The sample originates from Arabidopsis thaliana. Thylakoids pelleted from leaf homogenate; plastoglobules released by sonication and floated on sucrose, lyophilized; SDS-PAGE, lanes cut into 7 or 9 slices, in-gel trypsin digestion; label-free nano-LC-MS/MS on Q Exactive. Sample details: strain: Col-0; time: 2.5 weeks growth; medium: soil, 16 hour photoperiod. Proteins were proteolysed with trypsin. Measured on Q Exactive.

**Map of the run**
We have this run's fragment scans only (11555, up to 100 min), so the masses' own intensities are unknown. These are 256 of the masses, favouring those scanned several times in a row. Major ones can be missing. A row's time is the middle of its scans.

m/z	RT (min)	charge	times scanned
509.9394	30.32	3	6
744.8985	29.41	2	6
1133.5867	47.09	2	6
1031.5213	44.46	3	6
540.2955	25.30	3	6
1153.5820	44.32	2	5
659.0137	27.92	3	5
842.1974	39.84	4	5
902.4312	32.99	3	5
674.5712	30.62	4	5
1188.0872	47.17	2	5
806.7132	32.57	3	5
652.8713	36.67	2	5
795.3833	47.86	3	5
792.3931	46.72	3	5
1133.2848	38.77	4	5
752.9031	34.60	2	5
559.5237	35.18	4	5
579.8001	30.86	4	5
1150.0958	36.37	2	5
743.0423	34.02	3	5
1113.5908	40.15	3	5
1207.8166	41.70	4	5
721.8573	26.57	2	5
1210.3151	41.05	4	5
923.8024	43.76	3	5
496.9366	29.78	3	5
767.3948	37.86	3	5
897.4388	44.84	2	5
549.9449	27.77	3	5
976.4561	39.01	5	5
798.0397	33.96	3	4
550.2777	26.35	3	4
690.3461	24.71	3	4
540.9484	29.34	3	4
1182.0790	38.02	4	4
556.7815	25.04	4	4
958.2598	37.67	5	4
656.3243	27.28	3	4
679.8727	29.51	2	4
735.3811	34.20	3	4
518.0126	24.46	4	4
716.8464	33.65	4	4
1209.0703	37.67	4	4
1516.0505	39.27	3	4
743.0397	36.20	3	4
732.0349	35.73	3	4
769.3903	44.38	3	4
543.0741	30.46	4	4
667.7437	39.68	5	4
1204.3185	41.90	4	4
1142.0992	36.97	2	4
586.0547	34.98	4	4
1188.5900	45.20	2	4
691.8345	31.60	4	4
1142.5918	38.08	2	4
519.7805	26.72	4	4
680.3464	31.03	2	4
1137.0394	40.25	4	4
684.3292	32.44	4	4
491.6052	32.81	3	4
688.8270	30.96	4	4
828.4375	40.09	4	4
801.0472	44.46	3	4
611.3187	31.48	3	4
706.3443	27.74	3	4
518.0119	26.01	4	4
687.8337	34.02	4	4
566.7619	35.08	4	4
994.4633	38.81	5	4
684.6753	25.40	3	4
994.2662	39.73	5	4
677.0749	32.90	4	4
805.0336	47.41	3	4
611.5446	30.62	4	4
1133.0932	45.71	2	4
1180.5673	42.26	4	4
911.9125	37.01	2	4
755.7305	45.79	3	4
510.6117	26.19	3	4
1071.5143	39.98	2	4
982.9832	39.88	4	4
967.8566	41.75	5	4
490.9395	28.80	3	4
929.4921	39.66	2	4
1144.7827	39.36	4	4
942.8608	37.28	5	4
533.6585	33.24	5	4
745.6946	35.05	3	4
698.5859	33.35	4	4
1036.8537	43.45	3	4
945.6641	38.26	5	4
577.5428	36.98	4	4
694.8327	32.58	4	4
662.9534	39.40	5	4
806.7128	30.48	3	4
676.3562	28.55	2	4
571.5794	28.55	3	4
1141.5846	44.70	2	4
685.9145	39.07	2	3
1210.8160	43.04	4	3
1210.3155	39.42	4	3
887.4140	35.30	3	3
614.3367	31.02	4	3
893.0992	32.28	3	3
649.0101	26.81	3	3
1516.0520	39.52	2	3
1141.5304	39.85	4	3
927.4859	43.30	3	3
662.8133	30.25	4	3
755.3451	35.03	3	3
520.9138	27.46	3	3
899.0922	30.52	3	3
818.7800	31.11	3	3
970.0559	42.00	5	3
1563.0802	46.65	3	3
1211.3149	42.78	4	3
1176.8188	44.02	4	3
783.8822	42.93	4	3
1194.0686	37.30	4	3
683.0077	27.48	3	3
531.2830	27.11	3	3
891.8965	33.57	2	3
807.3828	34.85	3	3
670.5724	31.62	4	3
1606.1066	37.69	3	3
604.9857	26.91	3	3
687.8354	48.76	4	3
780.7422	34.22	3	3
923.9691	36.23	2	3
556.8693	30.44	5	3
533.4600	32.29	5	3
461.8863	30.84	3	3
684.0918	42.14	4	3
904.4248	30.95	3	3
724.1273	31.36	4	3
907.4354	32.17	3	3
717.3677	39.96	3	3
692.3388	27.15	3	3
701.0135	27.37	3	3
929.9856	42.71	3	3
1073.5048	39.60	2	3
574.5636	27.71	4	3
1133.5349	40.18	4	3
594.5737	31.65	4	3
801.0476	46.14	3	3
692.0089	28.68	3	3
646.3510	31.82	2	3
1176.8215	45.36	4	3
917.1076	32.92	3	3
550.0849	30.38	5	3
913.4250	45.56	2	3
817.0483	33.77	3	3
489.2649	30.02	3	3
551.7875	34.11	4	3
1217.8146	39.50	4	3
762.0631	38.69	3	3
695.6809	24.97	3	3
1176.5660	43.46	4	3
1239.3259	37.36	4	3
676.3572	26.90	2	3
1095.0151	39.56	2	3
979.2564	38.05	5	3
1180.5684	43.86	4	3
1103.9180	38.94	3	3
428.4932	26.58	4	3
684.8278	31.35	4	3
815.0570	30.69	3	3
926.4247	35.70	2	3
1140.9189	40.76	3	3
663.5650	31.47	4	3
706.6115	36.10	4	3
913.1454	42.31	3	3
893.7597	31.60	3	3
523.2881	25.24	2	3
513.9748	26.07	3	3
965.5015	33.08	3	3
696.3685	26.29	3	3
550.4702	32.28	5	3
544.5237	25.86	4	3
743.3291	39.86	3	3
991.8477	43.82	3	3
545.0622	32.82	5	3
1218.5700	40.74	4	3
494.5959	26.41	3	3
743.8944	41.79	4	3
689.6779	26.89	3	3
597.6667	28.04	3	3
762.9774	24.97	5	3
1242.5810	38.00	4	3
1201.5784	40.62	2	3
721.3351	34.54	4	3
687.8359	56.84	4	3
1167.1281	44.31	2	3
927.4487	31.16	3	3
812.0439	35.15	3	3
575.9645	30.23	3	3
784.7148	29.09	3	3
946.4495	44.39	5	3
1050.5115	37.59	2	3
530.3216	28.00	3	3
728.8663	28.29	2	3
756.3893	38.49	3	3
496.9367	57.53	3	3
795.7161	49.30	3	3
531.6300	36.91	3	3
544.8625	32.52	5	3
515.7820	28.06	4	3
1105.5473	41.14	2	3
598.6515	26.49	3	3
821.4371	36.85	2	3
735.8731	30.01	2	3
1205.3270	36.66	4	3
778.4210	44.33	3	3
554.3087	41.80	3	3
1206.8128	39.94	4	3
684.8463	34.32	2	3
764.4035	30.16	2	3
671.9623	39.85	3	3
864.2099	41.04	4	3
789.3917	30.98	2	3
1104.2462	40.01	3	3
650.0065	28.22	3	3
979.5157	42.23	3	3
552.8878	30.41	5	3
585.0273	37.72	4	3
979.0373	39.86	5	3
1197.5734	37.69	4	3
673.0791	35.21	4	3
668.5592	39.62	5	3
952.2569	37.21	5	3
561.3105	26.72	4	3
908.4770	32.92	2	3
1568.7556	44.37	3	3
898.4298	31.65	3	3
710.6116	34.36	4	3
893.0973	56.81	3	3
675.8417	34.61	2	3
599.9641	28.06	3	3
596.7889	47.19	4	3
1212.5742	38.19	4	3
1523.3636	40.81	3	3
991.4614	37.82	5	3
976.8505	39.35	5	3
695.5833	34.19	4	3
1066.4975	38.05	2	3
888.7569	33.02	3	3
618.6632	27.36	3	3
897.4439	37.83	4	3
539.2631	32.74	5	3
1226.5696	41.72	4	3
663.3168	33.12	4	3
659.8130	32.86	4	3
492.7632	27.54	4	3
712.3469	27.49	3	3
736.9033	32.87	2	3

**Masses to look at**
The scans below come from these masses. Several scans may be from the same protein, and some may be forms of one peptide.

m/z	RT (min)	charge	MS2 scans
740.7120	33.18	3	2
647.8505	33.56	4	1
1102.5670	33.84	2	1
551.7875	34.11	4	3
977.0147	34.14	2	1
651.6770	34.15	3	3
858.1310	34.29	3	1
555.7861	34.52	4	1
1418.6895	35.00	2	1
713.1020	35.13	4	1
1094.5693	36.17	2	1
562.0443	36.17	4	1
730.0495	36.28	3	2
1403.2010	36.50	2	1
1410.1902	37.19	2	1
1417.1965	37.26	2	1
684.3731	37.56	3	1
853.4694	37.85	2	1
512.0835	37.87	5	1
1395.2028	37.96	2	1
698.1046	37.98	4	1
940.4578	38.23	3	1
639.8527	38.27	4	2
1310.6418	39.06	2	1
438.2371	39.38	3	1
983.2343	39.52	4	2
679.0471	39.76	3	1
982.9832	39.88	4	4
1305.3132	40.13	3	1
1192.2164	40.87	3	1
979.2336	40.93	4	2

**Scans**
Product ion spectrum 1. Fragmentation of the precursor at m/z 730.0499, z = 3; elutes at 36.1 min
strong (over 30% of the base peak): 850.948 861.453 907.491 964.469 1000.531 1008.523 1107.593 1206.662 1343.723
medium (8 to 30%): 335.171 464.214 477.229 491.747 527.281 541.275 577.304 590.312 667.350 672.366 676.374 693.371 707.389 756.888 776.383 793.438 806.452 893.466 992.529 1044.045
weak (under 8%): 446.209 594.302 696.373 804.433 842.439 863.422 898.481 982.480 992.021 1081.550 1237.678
Best hit: TSWLDNKHVVFGQVIEGMK
Reliability: almost certain, 99%
Ion assignments:
  577.304 y5
  676.374 y6
  804.433 y7
  861.453 y8
  1008.523 y9
  1107.593 y10
  1206.662 y11
  1343.723 y12
  672.366 y12++
  793.438 y14++
  850.948 y15++
  907.491 y16++
  1000.531 y17++
  1044.045 y18++
  982.480 b8
  491.747 b8++
  1081.550 b9
  541.275 b9++
  756.888 b13++
  446.209 y4-H2O
  842.439 y15-NH3++
  898.481 y16-H2O++
  992.021 y17-NH3++
  964.469 b8-H2O

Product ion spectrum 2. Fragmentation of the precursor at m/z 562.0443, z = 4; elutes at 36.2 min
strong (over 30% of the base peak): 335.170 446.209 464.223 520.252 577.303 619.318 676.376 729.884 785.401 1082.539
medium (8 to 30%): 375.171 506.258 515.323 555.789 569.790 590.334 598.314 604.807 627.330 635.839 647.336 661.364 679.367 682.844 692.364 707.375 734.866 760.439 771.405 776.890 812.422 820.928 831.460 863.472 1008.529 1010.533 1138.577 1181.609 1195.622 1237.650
Best hit: TSWLDNK[Carbamidomethyl]HVVFGQVIEGMK
Reliability: less likely, 20%
Other candidates: TSWLDNKH[Carbamidomethyl]VVFGQVIEGMK (less likely, 20%)
The peaks do not settle the modification site.
Ion assignments (first sequence):
  464.223 y4
  577.303 y5
  676.376 y6
  1008.529 y9
  375.171 b3
  520.252 b8++
  1138.577 b9
  569.790 b9++
  1237.650 b10
  619.318 b10++
  785.401 b13++
  446.209 y4-H2O
  776.890 b13-NH3++

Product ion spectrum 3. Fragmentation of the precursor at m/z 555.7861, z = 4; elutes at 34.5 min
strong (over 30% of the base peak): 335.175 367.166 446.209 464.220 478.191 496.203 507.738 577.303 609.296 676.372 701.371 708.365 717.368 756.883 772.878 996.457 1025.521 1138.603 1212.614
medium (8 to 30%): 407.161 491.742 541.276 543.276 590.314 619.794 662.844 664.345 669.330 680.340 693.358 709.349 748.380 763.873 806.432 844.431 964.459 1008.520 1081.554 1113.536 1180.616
Compared with scan 1, this peptide measures about 31.99 Da heavier. Shared peaks include that scan's y5, y6 and y9. Shifted by that mass, divided by the ion's charge: scan 1's b8++ to 507.738, b9 to 1113.536, b13++ to 772.878.
Best hit: TSW[Dioxidation]LDNKHVVFGQVIEGMK
Reliability: highly likely, 85%
Ion assignments:
  335.175 y3
  464.220 y4
  577.303 y5
  676.372 y6
  1008.520 y9
  407.161 b3
  507.738 b8++
  1113.536 b9
  1212.614 b10
  680.340 b11++
  772.878 b13++
  446.209 y4-H2O
  844.431 y8-NH3
  996.457 b8-H2O
  763.873 b13-H2O++

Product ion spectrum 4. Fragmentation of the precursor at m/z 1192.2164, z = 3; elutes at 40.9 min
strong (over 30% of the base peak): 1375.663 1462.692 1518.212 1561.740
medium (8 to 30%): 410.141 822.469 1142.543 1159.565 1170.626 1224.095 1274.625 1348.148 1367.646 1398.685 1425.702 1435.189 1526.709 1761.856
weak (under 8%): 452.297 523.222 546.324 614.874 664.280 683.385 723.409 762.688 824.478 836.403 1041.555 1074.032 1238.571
Best hit: DFM[Oxidation]IQGGDFTEGNGTGGISIYGAKFEDENFTLK
Reliability: highly likely, 90%
Ion assignments:
  1142.543 y9
  1398.685 y12
  1561.740 y13
  1761.856 y15
  1074.032 y20++
  1159.565 y22++
  1224.095 y23++
  1274.625 y24++
  1348.148 y25++
  1462.692 y28++
  1526.709 y29++
  410.141 b3
  523.222 b4
  1518.212 y29-NH3++

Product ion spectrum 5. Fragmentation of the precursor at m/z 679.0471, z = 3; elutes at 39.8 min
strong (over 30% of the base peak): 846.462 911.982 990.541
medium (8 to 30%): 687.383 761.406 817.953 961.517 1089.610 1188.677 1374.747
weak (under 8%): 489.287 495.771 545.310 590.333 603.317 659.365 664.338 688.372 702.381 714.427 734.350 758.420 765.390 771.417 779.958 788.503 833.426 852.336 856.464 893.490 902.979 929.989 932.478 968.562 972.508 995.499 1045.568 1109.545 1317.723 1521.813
Best hit: IVMGLFGEVVPKTVENFR
Reliability: highly likely, 90%
Ion assignments:
  664.338 y5
  765.390 y6
  893.490 y7
  990.541 y8
  495.771 y8++
  1089.610 y9
  545.310 y9++
  1188.677 y10
  1317.723 y11
  659.365 y11++
  1374.747 y12
  1521.813 y13
  761.406 y13++
  817.953 y14++
  846.462 y15++
  911.982 y16++
  961.517 y17++
  1045.568 b10
  902.979 y16-H2O++

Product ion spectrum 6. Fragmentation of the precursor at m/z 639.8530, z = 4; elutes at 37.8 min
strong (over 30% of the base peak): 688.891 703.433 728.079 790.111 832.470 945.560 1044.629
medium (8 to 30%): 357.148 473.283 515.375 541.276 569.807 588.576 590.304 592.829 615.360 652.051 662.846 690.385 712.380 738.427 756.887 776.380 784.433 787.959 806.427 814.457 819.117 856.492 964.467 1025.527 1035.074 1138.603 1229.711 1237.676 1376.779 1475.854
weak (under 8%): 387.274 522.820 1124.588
Compared with scan 1, this peptide measures about 368.26 Da heavier. Recurring here: scan 1's b9++ and b13++. Shifted by that mass: that scan's y5 to 945.560 (y8 here), y6 to 1044.629 (y9 here), y8 to 1229.711 (y11 here), y9 to 1376.779 (y12 here), y10 to 1475.854 (y13 here).
Best hit: TSWLDNKHVVFGQVIEGMKLVR
Reliability: almost certain, 99%
Ion assignments:
  387.274 y3
  515.375 y4
  703.433 y6
  832.470 y7
  945.560 y8
  473.283 y8++
  1044.629 y9
  522.820 y9++
  1229.711 y11
  615.360 y11++
  1376.779 y12
  688.891 y12++
  1475.854 y13
  738.427 y13++
  787.959 y14++
  856.492 y15++
  652.051 y17+++
  1035.074 y18++
  690.385 y18+++
  728.079 y19+++
  790.111 y20+++
  592.829 y20++++
  819.117 y21+++
  541.276 b9++
  756.887 b13++
  806.427 b14++
  814.457 y7-H2O
  964.467 b8-H2O

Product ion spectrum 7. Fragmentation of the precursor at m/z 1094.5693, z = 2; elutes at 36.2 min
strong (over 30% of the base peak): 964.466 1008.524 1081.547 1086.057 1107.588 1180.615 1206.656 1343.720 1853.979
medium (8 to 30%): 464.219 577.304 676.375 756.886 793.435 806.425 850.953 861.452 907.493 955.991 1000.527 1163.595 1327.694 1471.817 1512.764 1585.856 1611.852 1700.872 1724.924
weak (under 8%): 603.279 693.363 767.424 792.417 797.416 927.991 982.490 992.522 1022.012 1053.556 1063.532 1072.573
The same neutral mass as scan 1, at another charge and at about the same time. The peaks in common include scan 1's y9, y10, y11, y12, y14++, y15++, y16++ and y17++.
Best hit: TSWLDNKHVVFGQVIEGMK
Reliability: almost certain, 99%
Ion assignments:
  464.219 y4
  577.304 y5
  676.375 y6
  861.452 y8
  1008.524 y9
  1107.588 y10
  1206.656 y11
  1343.720 y12
  1471.817 y13
  1585.856 y14
  793.435 y14++
  1700.872 y15
  850.953 y15++
  907.493 y16++
  1000.527 y17++
  603.279 b5
  982.490 b8
  1081.547 b9
  1180.615 b10
  1327.694 b11
  1512.764 b13
  756.886 b13++
  1611.852 b14
  806.425 b14++
  1724.924 b15
  1853.979 b16
  955.991 b17++
  964.466 b8-H2O
  1063.532 b9-H2O
  1163.595 b10-NH3
  797.416 b14-H2O++
  1053.556 a9
  1086.057 precursor-NH3++

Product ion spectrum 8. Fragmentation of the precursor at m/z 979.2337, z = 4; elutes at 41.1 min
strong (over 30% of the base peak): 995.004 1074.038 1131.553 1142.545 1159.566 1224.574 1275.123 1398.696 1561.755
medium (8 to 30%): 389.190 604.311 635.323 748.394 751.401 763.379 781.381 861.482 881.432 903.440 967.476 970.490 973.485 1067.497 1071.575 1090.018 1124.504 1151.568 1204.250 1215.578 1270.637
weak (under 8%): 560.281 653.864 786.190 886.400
Relative to scan 4, the neutral mass is about 339.28 Da heavier. The peaks in common include that scan's y9, y12, y13 and y20++.
Best hit: IIKDFMIQGGDFTEGN[Deamidated]GTGGISIYGAKFEDENFTLK
Reliability: more likely than not, 75%
Other candidates: IIKDFMIQGGDFTEGNGTGGISIYGAKFEDENFTLK picked at isotope +1 (less likely, 10%)
Deamidation and a 13C precursor both add about 1 Da.
Ion assignments (first sequence):
  751.401 y6
  1142.545 y9
  1270.637 y10
  1398.696 y12
  1561.755 y13
  781.381 y13++
  881.432 y15++
  995.004 y18++
  1074.038 y20++
  1131.553 y21++
  1224.574 y23++
  1275.123 y24++
  861.482 b7
  1151.568 y22-NH3++
  1215.578 y23-H2O++

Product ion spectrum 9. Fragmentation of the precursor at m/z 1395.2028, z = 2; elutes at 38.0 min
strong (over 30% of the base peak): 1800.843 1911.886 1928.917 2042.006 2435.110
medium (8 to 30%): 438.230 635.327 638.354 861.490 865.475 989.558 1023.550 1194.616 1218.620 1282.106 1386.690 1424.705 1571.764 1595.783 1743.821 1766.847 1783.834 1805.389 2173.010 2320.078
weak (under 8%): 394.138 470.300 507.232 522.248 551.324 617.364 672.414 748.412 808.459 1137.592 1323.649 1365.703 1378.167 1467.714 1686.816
Best hit: IIKDFMIQGGDFTEGNGTGGISIYGAK
Reliability: almost certain, 99%
Ion assignments:
  438.230 y4
  551.324 y5
  638.354 y6
  808.459 y8
  865.475 y9
  1023.550 y11
  1137.592 y12
  1194.616 y13
  1323.649 y14
  1424.705 y15
  1571.764 y16
  1686.816 y17
  1743.821 y18
  1800.843 y19
  1928.917 y20
  2042.006 y21
  2173.010 y22
  2320.078 y23
  2435.110 y24
  1282.106 y25++
  470.300 b4
  617.364 b5
  748.412 b6
  861.490 b7
  989.558 b8
  1218.620 b11
  1365.703 b12
  1595.783 b14
  1766.847 b16
  1783.834 y19-NH3
  1911.886 y20-NH3
  1386.690 precursor-NH3++
  507.232 int. DFMI

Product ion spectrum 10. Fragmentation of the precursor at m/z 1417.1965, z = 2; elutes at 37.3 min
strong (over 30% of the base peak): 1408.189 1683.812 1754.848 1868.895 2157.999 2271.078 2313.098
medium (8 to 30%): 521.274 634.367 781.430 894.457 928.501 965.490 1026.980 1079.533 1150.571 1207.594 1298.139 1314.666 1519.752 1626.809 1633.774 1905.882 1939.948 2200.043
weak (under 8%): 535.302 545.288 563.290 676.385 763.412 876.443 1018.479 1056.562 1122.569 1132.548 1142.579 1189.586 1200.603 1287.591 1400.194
Best hit: HTGPGILSMANAGPNTNGSQFFIC[Propionamide]TVK
Reliability: more likely than not, 70%
Ion assignments:
  521.274 y4
  634.367 y5
  781.430 y6
  928.501 y7
  1056.562 y8
  1200.603 y10
  1314.666 y11
  1626.809 y14
  1683.812 y15
  1754.848 y16
  1868.895 y17
  1939.948 y18
  2157.999 y20
  2271.078 y21
  1298.139 y25++
  563.290 b6
  676.385 b7
  763.412 b8
  894.457 b9
  965.490 b10
  1079.533 b11
  1150.571 b12
  1207.594 b13
  1519.752 b16
  1633.774 b17
  1905.882 b20
  1026.980 b21++
  2200.043 b22
  2313.098 b23
  545.288 b6-H2O
  876.443 b9-H2O
  1132.548 b12-H2O
  1189.586 b13-H2O
  1287.591 b14-NH3
  1018.479 b21-NH3++
  535.302 a6
  1122.569 a12
  1408.189 precursor-H2O++

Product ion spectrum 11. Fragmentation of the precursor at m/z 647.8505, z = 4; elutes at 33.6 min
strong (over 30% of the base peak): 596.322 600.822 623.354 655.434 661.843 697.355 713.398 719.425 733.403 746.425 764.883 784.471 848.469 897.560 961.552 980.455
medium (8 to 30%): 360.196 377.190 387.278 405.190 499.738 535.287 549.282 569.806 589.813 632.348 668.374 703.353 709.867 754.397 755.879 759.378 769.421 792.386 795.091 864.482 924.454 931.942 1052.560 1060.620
Best hit: TSW[Oxidation]LDNKHVVFGQVIEGM[Oxidation]KLVR
Reliability: less likely, 30%
Ion assignments:
  387.278 y3
  719.425 y6
  848.469 y7
  961.552 y8
  1060.620 y9
  623.354 y11++
  746.425 y13++
  864.482 y15++
  733.403 y19+++
  499.738 b8++
  549.282 b9++
  764.883 b13++
  784.471 y7-CH4SO
  897.560 y8-CH4SO
  980.455 b8-H2O
  755.879 b13-H2O++

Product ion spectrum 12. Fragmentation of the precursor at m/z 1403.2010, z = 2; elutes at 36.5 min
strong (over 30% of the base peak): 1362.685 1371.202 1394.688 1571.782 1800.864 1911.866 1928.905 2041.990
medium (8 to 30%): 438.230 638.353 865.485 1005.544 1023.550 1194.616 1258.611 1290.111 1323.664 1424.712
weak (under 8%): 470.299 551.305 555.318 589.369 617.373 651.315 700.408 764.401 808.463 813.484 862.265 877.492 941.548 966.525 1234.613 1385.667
Compared with scan 9, the neutral mass is about 16.00 Da heavier. Shared peaks include scan 9's y11, y13, y14, y15, y16, y19, y20 and y21. Moved by the same mass, divided by the ion's charge: that scan's b6 to 764.401, b7 to 877.492, b8 to 1005.544, b11 to 1234.613, y25++ to 1290.111.
Best hit: IIKDFM[Oxidation]IQGGDFTEGNGTGGISIYGAK
Reliability: almost certain, 99%
Ion assignments:
  438.230 y4
  638.353 y6
  808.463 y8
  865.485 y9
  966.525 y10
  1023.550 y11
  1194.616 y13
  1323.664 y14
  1424.712 y15
  1571.782 y16
  1800.864 y19
  1928.905 y20
  2041.990 y21
  1290.111 y25++
  470.299 b4
  617.373 b5
  764.401 b6
  877.492 b7
  1005.544 b8
  1234.613 b11
  1911.866 y20-NH3
  700.408 b6-CH4SO
  941.548 b8-CH4SO
  589.369 a5
  1371.202 precursor-CH4SO++
  1394.688 precursor-NH3++

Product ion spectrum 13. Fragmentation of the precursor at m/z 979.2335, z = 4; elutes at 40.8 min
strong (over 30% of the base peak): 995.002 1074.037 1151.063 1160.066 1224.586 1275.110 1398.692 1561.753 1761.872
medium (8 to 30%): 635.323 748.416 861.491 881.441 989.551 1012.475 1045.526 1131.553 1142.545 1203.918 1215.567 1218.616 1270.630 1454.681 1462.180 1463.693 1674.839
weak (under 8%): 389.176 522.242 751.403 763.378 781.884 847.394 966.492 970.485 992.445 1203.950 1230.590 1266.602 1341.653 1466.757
Against scan 9, the neutral mass is about 1124.51 Da heavier. Recurring here: scan 9's b6, b7, b8 and b11.
Best hit: IIKDFMIQGGDFTEGN[Deamidated]GTGGISIYGAKFEDENFTLK
Reliability: almost certain, 98%
Ion assignments:
  751.403 y6
  1142.545 y9
  1270.630 y10
  1398.692 y12
  1561.753 y13
  1674.839 y14
  1761.872 y15
  881.441 y15++
  966.492 y17++
  995.002 y18++
  1045.526 y19++
  1074.037 y20++
  1131.553 y21++
  1160.066 y22++
  1224.586 y23++
  1275.110 y24++
  748.416 b6
  861.491 b7
  989.551 b8
  1218.616 b11
  1151.063 y22-H2O++
  1215.567 y23-H2O++
  1266.602 y24-NH3++
  522.242 int. KDFM

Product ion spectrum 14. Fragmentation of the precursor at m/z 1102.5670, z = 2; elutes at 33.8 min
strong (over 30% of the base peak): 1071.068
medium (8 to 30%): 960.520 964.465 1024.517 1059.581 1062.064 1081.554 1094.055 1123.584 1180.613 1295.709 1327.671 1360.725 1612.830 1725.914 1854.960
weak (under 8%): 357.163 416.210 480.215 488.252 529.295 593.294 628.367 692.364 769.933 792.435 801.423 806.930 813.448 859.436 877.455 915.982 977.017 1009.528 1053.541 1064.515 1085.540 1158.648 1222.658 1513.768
Compared with scan 1, this peptide measures about 15.99 Da heavier. The peaks in common include scan 1's b9. Moved by the same mass: scan 1's y5 to 593.294, y6 to 692.364, y8 to 877.455, y9 to 1024.517, y10 to 1123.584.
Best hit: TSWLDNKHVVFGQVIEGM[Oxidation]K
Reliability: almost certain, 99%
Ion assignments:
  480.215 y4
  593.294 y5
  692.364 y6
  877.455 y8
  1024.517 y9
  1123.584 y10
  1222.658 y11
  801.423 y14++
  488.252 b4
  1081.554 b9
  1180.613 b10
  1327.671 b11
  628.367 y6-CH4SO
  813.448 y8-CH4SO
  859.436 y8-H2O
  960.520 y9-CH4SO
  1059.581 y10-CH4SO
  1158.648 y11-CH4SO
  1295.709 y12-CH4SO
  792.435 y14-H2O++
  964.465 b8-H2O
  1064.515 b9-NH3
  1094.055 precursor-NH3++

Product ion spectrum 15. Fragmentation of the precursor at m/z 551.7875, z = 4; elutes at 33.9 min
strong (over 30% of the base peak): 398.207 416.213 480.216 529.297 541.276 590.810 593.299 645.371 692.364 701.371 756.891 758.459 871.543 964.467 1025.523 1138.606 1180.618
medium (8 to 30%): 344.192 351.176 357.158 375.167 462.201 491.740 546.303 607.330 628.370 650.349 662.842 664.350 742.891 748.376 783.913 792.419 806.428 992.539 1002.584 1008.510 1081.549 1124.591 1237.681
The same neutral mass as scan 14, in a different charge state and at about the same time. Recurring here: scan 14's b9, b10, y4, y5 and y6.
Best hit: TSWLDNKHVVFGQVIEGM[Oxidation]K
Reliability: almost certain, 99%
Ion assignments:
  351.176 y3
  480.216 y4
  593.299 y5
  692.364 y6
  1008.510 y17++
  375.167 b3
  491.740 b8++
  1081.549 b9
  541.276 b9++
  1180.618 b10
  590.810 b10++
  664.350 b11++
  756.891 b13++
  806.428 b14++
  416.213 y4-CH4SO
  462.201 y4-H2O
  529.297 y5-CH4SO
  628.370 y6-CH4SO
  792.419 y14-H2O++
  357.158 b3-H2O
  964.467 b8-H2O
  748.376 b13-NH3++

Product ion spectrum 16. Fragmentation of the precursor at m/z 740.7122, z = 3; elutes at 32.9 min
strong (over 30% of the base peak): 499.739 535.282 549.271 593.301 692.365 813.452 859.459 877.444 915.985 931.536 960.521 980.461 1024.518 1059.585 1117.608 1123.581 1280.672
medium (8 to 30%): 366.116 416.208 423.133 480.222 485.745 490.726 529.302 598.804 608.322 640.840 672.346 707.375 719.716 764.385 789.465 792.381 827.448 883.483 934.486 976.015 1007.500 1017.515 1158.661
Best hit: TSW[Oxidation]LDNKHVVFGQVIEGM[Oxidation]K
Reliability: less likely, 25%
Other candidates: TSWLDNKH[Oxidation]VVFGQVIEGM[Oxidation]K (less likely, 10%)
The peaks do not settle the modification site.
Ion assignments (first sequence):
  593.301 y5
  692.365 y6
  877.444 y8
  1024.518 y9
  1123.581 y10
  499.739 b8++
  549.271 b9++
  598.804 b10++
  672.346 b11++
  529.302 y5-CH4SO
  813.452 y8-CH4SO
  960.521 y9-CH4SO
  1007.500 y9-NH3
  1059.585 y10-CH4SO
  980.461 b8-H2O
  490.726 b8-H2O++

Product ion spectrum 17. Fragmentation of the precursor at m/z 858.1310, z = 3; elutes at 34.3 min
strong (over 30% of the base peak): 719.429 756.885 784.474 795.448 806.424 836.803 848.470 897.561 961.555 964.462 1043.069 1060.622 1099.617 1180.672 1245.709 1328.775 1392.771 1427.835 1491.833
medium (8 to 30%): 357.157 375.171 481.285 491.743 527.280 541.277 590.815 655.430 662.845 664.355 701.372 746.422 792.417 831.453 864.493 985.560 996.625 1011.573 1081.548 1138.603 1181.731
Against scan 6, this peptide measures about 15.99 Da heavier. Recurring here: that scan's b9++, b13++ and b14++. Moved by the same mass, divided by the ion's charge: that scan's y6 to 719.429, y7 to 848.470, y8 to 961.555, y8++ to 481.285, y9 to 1060.622.
Best hit: TSWLDNKHVVFGQVIEGM[Oxidation]KLVR
Reliability: almost certain, 99%
Ion assignments:
  719.429 y6
  848.470 y7
  961.555 y8
  481.285 y8++
  1060.622 y9
  1245.709 y11
  1392.771 y12
  1491.833 y13
  746.422 y13++
  864.493 y15++
  985.560 y17++
  1043.069 y18++
  1099.617 y19++
  375.171 b3
  491.743 b8++
  1081.548 b9
  541.277 b9++
  590.815 b10++
  664.355 b11++
  756.885 b13++
  806.424 b14++
  655.430 y6-CH4SO
  784.474 y7-CH4SO
  831.453 y7-NH3
  897.561 y8-CH4SO
  996.625 y9-CH4SO
  1328.775 y12-CH4SO
  1427.835 y13-CH4SO
  357.157 b3-H2O
  964.462 b8-H2O
  836.803 precursor-CH4SO+++

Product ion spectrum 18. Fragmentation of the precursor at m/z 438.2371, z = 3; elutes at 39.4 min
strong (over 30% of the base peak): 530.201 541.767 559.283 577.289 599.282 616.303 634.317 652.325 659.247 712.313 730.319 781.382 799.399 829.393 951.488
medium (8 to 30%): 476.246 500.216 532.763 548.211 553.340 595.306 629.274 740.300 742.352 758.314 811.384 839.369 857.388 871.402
Best hit: IVMGLFGEVVPK, carrying an aluminium ion in place of three protons (+23.958 Da) at an undetermined site
Reliability: about even, 40%
Ion assignments:
  595.306 y5
  652.325 y6
  799.399 y7
  871.402 b8
  577.289 y5-H2O
  634.317 y6-H2O
  781.382 y7-H2O
  951.488 y9-H2O
  476.246 y9-H2O++
  541.767 y10-H2O++

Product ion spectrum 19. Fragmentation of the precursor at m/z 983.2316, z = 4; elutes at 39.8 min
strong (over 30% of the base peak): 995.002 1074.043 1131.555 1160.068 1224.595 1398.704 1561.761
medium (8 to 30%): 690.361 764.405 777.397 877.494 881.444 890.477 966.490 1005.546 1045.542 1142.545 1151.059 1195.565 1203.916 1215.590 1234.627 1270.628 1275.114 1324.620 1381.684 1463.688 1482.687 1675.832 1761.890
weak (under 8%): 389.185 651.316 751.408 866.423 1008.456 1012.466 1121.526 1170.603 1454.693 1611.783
Compared with scan 13, this peptide measures about 15.99 Da heavier. Shared peaks include scan 13's y17++, y18++, y19++, y20++, y21++, y22++, y23++ and y24++. Moved by the same mass: scan 13's b6 to 764.405, b7 to 877.494, b8 to 1005.546, b11 to 1234.627.
Best hit: IIKDFM[Oxidation]IQGGDFTEGN[Deamidated]GTGGISIYGAKFEDENFTLK
Reliability: almost certain, 98%
Ion assignments:
  751.408 y6
  866.423 y7
  1142.545 y9
  1270.628 y10
  1398.704 y12
  1561.761 y13
  1761.890 y15
  881.444 y15++
  966.490 y17++
  995.002 y18++
  1045.542 y19++
  1074.043 y20++
  1131.555 y21++
  1160.068 y22++
  1224.595 y23++
  1275.114 y24++
  764.405 b6
  877.494 b7
  1005.546 b8
  1234.627 b11
  1381.684 b12
  1611.783 b14
  1324.620 y11-NH3
  1151.059 y22-H2O++
  1215.590 y23-H2O++
  1454.693 y28-NH3++
  389.185 int. M[Oxidation]IQ

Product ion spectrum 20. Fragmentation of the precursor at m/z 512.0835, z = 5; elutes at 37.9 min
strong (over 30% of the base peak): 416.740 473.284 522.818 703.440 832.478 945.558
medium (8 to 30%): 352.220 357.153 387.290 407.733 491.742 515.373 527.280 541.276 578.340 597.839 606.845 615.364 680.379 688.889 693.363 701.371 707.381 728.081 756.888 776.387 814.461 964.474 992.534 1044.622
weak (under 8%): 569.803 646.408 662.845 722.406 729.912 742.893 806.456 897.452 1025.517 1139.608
The same neutral mass as scan 6, in a different charge state and at about the same time. The peaks in common include scan 6's y7, y8, y8++, y9, y9++, y11++, y12++ and y19+++.
Best hit: TSWLDNKHVVFGQVIEGMKLVR
Reliability: almost certain, 99%
Ion assignments:
  515.373 y4
  646.408 y5
  703.440 y6
  352.220 y6++
  832.478 y7
  416.740 y7++
  945.558 y8
  473.284 y8++
  1044.622 y9
  522.818 y9++
  615.364 y11++
  688.889 y12++
  728.081 y19+++
  491.742 b8++
  541.276 b9++
  756.888 b13++
  814.461 y7-H2O
  407.733 y7-H2O++
  578.340 y10-NH3++
  606.845 y11-NH3++
  680.379 y12-NH3++
  729.912 y13-NH3++
  357.153 b3-H2O
  964.474 b8-H2O

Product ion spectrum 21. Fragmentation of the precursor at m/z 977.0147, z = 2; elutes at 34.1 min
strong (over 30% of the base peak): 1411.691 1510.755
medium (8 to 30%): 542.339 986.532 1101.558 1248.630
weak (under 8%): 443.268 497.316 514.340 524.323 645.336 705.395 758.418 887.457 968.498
Best hit: VTNKVYFDVEIGGEVAGR
Reliability: highly likely, 90%
Ion assignments:
  645.336 y7
  758.418 y8
  887.457 y9
  986.532 y10
  1101.558 y11
  1248.630 y12
  1411.691 y13
  1510.755 y14
  443.268 b4
  542.339 b5
  705.395 b6
  524.323 b5-H2O
  514.340 a5
  968.498 precursor-NH3++

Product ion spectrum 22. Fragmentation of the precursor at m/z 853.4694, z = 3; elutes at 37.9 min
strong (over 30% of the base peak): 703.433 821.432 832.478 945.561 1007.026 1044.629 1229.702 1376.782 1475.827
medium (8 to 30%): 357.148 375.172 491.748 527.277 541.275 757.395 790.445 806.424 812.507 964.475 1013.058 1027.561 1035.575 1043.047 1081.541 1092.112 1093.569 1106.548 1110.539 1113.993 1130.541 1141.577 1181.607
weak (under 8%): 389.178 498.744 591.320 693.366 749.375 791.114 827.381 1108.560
Best hit: TSWLDNKHVVFGQVIEGMKLVR picked at isotope +2
Reliability: highly likely, 90%
Ion assignments:
  703.433 y6
  832.478 y7
  945.561 y8
  1044.629 y9
  1229.702 y11
  1376.782 y12
  1475.827 y13
  375.172 b3
  491.748 b8++
  1081.541 b9
  541.275 b9++
  806.424 b14++
  964.475 b8-H2O

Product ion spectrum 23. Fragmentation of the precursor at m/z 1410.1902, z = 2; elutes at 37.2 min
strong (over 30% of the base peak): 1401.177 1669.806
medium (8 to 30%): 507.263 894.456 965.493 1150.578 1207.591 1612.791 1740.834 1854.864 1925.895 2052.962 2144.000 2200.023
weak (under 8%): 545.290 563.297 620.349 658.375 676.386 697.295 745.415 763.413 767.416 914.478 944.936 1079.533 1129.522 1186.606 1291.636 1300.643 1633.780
Best hit: HTGPGILSMANAGPNTNGSQFFIC[Carbamidomethyl]TVK
Reliability: almost certain, 99%
Ion assignments:
  507.263 y4
  620.349 y5
  767.416 y6
  914.478 y7
  1186.606 y10
  1300.643 y11
  1612.791 y14
  1669.806 y15
  1740.834 y16
  2144.000 y20
  563.297 b6
  676.386 b7
  763.413 b8
  894.456 b9
  965.493 b10
  1079.533 b11
  1150.578 b12
  1207.591 b13
  1633.780 b17
  2052.962 b21
  2200.023 b22
  545.290 b6-H2O
  658.375 b7-H2O
  944.936 b20-NH3++
  1401.177 precursor-H2O++

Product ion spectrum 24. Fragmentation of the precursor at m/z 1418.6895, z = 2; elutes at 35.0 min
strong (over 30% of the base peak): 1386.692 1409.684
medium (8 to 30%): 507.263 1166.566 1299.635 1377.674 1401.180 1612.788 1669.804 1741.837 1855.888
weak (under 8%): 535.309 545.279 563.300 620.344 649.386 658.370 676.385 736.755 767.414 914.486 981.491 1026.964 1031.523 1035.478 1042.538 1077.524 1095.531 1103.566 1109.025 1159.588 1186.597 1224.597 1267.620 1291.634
Best hit: HTGPGILSM[Oxidation]ANAGPNTNGSQFFIC[Carbamidomethyl]TVK picked at isotope +1
Reliability: highly likely, 90%
Ion assignments:
  507.263 y4
  620.344 y5
  767.414 y6
  914.486 y7
  1042.538 y8
  1186.597 y10
  1612.788 y14
  1669.804 y15
  563.300 b6
  676.385 b7
  981.491 b10
  1095.531 b11
  1166.566 b12
  545.279 b6-H2O
  658.370 b7-H2O
  1077.524 b11-H2O
  1159.588 b13-CH4SO
  1409.684 precursor-NH3++

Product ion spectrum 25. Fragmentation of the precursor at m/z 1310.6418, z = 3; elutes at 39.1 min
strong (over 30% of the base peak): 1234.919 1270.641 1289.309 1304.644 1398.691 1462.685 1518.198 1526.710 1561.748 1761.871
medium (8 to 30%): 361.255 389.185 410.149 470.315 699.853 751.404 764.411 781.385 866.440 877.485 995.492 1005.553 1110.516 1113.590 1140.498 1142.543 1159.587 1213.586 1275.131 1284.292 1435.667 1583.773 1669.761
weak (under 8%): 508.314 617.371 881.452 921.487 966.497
Best hit: IIKDFM[Oxidation]IQGGDFTEGNGTGGISIYGAKFEDENFTLK picked at isotope +1
Reliability: highly likely, 85%
Ion assignments:
  508.314 y4
  751.404 y6
  866.440 y7
  995.492 y8
  1142.543 y9
  1270.641 y10
  1398.691 y12
  699.853 y12++
  1561.748 y13
  781.385 y13++
  1761.871 y15
  881.452 y15++
  966.497 y17++
  1159.587 y22++
  1462.685 y28++
  1526.710 y29++
  1234.919 y34+++
  617.371 b5
  764.411 b6
  877.485 b7
  1005.553 b8
  1518.198 y29-NH3++
  1304.644 precursor-NH3+++
  389.185 int. M[Oxidation]IQ

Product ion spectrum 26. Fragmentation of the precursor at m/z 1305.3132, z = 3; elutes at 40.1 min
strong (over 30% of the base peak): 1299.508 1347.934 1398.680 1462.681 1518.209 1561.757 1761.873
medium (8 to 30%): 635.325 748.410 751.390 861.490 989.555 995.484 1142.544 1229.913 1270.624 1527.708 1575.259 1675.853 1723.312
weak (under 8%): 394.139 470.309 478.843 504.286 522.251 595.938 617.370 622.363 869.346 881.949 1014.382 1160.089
Best hit: IIKDFMIQGGDFTEGNGTGGISIYGAKFEDENFTLK picked at isotope +1
Reliability: highly likely, 90%
Ion assignments:
  622.363 y5
  751.390 y6
  995.484 y8
  1142.544 y9
  1270.624 y10
  1398.680 y12
  1561.757 y13
  1761.873 y15
  1462.681 y28++
  617.370 b5
  748.410 b6
  861.490 b7
  989.555 b8
  1518.209 y29-NH3++
  504.286 int. IKDF

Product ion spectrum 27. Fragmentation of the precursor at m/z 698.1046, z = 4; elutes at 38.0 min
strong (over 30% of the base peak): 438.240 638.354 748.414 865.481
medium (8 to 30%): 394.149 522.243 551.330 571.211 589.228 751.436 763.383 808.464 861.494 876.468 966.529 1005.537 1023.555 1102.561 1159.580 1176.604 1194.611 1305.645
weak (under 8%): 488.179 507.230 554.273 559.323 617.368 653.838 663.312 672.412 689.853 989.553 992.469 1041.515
The same neutral mass as scan 9, in a different charge state and at about the same time. Recurring here: scan 9's b7, b8, y4, y6, y8, y9, y11 and y13.
Best hit: IIKDFMIQGGDFTEGNGTGGISIYGAK
Reliability: highly likely, 90%
Ion assignments:
  438.240 y4
  638.354 y6
  751.436 y7
  808.464 y8
  865.481 y9
  966.529 y10
  1023.555 y11
  1194.611 y13
  617.368 b5
  748.414 b6
  861.494 b7
  989.553 b8
  1005.537 y11-H2O
  1176.604 y13-H2O
  1305.645 y14-H2O
  507.230 int. DFMI
  522.243 int. KDFM

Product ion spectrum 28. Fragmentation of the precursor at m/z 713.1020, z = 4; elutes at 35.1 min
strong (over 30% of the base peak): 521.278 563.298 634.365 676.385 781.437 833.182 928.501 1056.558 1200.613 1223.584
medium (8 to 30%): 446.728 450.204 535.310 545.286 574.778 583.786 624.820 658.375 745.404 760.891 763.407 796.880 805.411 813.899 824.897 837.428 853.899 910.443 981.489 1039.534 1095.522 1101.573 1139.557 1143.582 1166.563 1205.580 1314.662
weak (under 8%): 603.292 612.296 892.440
Compared with scan 23, the neutral mass is about 30.01 Da heavier. The peaks in common include that scan's b6, b7 and b8.
Best hit: HTGPGILSM[Oxidation]ANAGPNTNGSQFFIC[Propionamide]TVK
Reliability: more likely than not, 70%
Ion assignments:
  521.278 y4
  634.365 y5
  781.437 y6
  928.501 y7
  1056.558 y8
  1143.582 y9
  1200.613 y10
  1314.662 y11
  813.899 y14++
  450.204 b5
  563.298 b6
  676.385 b7
  763.407 b8
  910.443 b9
  981.489 b10
  1095.522 b11
  1166.563 b12
  583.786 b12++
  1223.584 b13
  612.296 b13++
  853.899 b18++
  1039.534 y8-NH3
  545.286 b6-H2O
  658.375 b7-H2O
  745.404 b8-H2O
  892.440 b9-H2O
  446.728 b9-H2O++
  574.778 b12-H2O++
  1205.580 b13-H2O
  603.292 b13-H2O++

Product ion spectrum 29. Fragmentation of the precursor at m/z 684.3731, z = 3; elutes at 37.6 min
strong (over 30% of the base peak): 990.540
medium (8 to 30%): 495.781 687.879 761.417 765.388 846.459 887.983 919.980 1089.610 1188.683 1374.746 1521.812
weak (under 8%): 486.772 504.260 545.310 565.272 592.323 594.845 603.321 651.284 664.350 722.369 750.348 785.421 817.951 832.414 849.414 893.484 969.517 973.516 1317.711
Compared with scan 5, the neutral mass is about 15.98 Da heavier. The peaks in common include scan 5's y9++, y10, y11, y12, y13, y13++, y14++ and y15++. Shifted by that mass, divided by the ion's charge: that scan's y16++ to 919.980, y17++ to 969.517.
Best hit: IVM[Oxidation]GLFGEVVPKTVENFR
Reliability: almost certain, 99%
Ion assignments:
  565.272 y4
  664.350 y5
  765.388 y6
  893.484 y7
  990.540 y8
  495.781 y8++
  1089.610 y9
  545.310 y9++
  1188.683 y10
  594.845 y10++
  1317.711 y11
  1374.746 y12
  687.879 y12++
  1521.812 y13
  761.417 y13++
  817.951 y14++
  846.459 y15++
  919.980 y16++
  969.517 y17++
  973.516 y8-NH3
  486.772 y8-H2O++
  887.983 y16-CH4SO++

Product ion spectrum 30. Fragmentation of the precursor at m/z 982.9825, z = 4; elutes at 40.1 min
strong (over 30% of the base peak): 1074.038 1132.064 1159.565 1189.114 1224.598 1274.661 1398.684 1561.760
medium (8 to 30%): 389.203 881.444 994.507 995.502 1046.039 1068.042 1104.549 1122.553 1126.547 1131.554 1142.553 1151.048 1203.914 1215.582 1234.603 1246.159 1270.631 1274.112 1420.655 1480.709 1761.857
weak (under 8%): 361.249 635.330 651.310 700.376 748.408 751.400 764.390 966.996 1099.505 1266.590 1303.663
Compared with scan 19, this peptide measures about 1.00 Da lighter. Shared peaks include that scan's y6, y9, y10, y12, y13, y15, y15++ and y20++. Moved by the same mass, divided by the ion's charge: that scan's y22++ to 1159.565.
Best hit: IIKDFM[Oxidation]IQGGDFTEGNGTGGISIYGAKFEDENFTLK
Reliability: highly likely, 90%
Ion assignments:
  361.249 y3
  751.400 y6
  1142.553 y9
  1270.631 y10
  1398.684 y12
  1561.760 y13
  1761.857 y15
  881.444 y15++
  1074.038 y20++
  1159.565 y22++
  764.390 b6
  1234.603 b11
  1122.553 y21-NH3++
  1151.048 y22-NH3++
  1215.582 y23-NH3++

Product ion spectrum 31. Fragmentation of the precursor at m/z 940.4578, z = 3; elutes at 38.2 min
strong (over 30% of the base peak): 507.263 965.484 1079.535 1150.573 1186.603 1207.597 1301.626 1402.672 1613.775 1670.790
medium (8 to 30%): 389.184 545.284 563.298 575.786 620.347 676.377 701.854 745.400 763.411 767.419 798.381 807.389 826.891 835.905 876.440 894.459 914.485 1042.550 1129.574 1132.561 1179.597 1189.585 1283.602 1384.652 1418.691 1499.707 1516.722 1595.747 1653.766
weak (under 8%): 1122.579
The same neutral mass as scan 23, at another charge. Recurring here: scan 23's b11, b12, b13, y4, y5, y6, y7 and y10.
Best hit: HTGPGILSMANAGPNTNGSQFFIC[Carbamidomethyl]TVK
Reliability: highly likely, 90%
Ion assignments:
  507.263 y4
  620.347 y5
  767.419 y6
  914.485 y7
  1042.550 y8
  1129.574 y9
  1186.603 y10
  563.298 b6
  676.377 b7
  763.411 b8
  894.459 b9
  965.484 b10
  1079.535 b11
  1150.573 b12
  575.786 b12++
  1207.597 b13
  1418.691 b15
  1283.602 y11-NH3
  1384.652 y12-NH3
  1595.747 y14-NH3
  798.381 y14-NH3++
  826.891 y15-NH3++
  545.284 b6-H2O
  745.400 b8-H2O
  876.440 b9-H2O
  1132.561 b12-H2O
  1189.585 b13-H2O
  1122.579 a12
  1179.597 a13

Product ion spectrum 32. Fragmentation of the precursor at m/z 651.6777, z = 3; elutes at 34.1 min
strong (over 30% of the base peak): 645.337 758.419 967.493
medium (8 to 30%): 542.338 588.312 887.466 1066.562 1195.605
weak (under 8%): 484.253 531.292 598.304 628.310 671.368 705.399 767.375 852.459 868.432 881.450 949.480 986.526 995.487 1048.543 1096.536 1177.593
Same neutral mass as scan 21, in a different charge state and at about the same time. The peaks in common include scan 21's b5, b6, y7, y8, y9 and y10.
Best hit: VTNKVYFDVEIGGEVAGR
Reliability: almost certain, 99%
Ion assignments:
  531.292 y5
  588.312 y6
  645.337 y7
  758.419 y8
  887.466 y9
  986.526 y10
  542.338 b5
  705.399 b6
  852.459 b7
  967.493 b8
  484.253 b8++
  1066.562 b9
  1195.605 b10
  598.304 b10++
  628.310 y7-NH3
  868.432 y16-NH3++
  949.480 b8-H2O
  1048.543 b9-H2O
  1177.593 b10-H2O
  767.375 b14-H2O++
  881.450 b17-NH3++

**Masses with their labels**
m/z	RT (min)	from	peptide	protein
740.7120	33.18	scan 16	TSW[Oxidation]LDNKHVVFGQVIEGM[Oxidation]K (only a guess)	CYP20-3, if the peptide is right
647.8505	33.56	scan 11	TSW[Oxidation]LDNKHVVFGQVIEGM[Oxidation]KLVR (only a guess)	CYP20-3, if the peptide is right
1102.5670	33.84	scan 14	TSWLDNKHVVFGQVIEGM[Oxidation]K	CYP20-3
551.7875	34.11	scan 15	TSWLDNKHVVFGQVIEGM[Oxidation]K	CYP20-3
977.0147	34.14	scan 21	VTNKVYFDVEIGGEVAGR	CYP20-3
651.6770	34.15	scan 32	VTNKVYFDVEIGGEVAGR	CYP20-3
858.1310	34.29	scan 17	TSWLDNKHVVFGQVIEGM[Oxidation]KLVR	CYP20-3
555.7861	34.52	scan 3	TSW[Dioxidation]LDNKHVVFGQVIEGMK	CYP20-3
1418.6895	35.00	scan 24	HTGPGILSM[Oxidation]ANAGPNTNGSQFFIC[Carbamidomethyl]TVK picked at isotope +1	CYP20-3
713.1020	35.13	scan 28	HTGPGILSM[Oxidation]ANAGPNTNGSQFFIC[Propionamide]TVK (uncertain)	CYP20-3, if the peptide is right
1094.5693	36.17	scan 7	TSWLDNKHVVFGQVIEGMK	CYP20-3
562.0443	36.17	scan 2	TSWLDNK[Carbamidomethyl]HVVFGQVIEGMK (only a guess)	CYP20-3, if the peptide is right
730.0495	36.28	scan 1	TSWLDNKHVVFGQVIEGMK	CYP20-3
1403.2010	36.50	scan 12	IIKDFM[Oxidation]IQGGDFTEGNGTGGISIYGAK	CYP20-3
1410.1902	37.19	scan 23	HTGPGILSMANAGPNTNGSQFFIC[Carbamidomethyl]TVK	CYP20-3
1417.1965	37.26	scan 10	HTGPGILSMANAGPNTNGSQFFIC[Propionamide]TVK (uncertain)	CYP20-3, if the peptide is right
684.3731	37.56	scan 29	IVM[Oxidation]GLFGEVVPKTVENFR	CYP20-3
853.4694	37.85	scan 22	TSWLDNKHVVFGQVIEGMKLVR picked at isotope +2	CYP20-3
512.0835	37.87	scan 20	TSWLDNKHVVFGQVIEGMKLVR	CYP20-3
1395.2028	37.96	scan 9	IIKDFMIQGGDFTEGNGTGGISIYGAK	CYP20-3
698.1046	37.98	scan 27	IIKDFMIQGGDFTEGNGTGGISIYGAK	CYP20-3
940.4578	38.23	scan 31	HTGPGILSMANAGPNTNGSQFFIC[Carbamidomethyl]TVK	CYP20-3
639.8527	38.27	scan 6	TSWLDNKHVVFGQVIEGMKLVR	CYP20-3
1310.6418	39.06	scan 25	IIKDFM[Oxidation]IQGGDFTEGNGTGGISIYGAKFEDENFTLK picked at isotope +1	CYP20-3
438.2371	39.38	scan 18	IVMGLFGEVVPK + an aluminium ion in place of three protons (+23.958 Da) (site open) (only a guess)	CYP20-3, if the peptide is right
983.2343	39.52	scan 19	IIKDFM[Oxidation]IQGGDFTEGN[Deamidated]GTGGISIYGAKFEDENFTLK	CYP20-3
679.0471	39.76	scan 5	IVMGLFGEVVPKTVENFR	CYP20-3
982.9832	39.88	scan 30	IIKDFM[Oxidation]IQGGDFTEGNGTGGISIYGAKFEDENFTLK	CYP20-3
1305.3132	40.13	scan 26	IIKDFMIQGGDFTEGNGTGGISIYGAKFEDENFTLK picked at isotope +1	CYP20-3
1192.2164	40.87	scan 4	DFM[Oxidation]IQGGDFTEGNGTGGISIYGAKFEDENFTLK	CYP20-3
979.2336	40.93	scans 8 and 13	IIKDFMIQGGDFTEGN[Deamidated]GTGGISIYGAKFEDENFTLK	CYP20-3

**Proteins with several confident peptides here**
- Scans 1, 3, 4, 5, 6, 7, 8, 9, 12, 13, 14, 15, 17, 19, 20, 21, 22, 23, 24, 25, 26, 27, 29, 30, 31 and 32: 8 peptides of Peptidyl-prolyl cis-trans isomerase CYP20-3, chloroplastic (CYP20-3, P34791). These scans cover residues 93-128 and 147-231 of its 260 residues. Scans 2, 10, 11, 16, 18 and 28 may belong here too.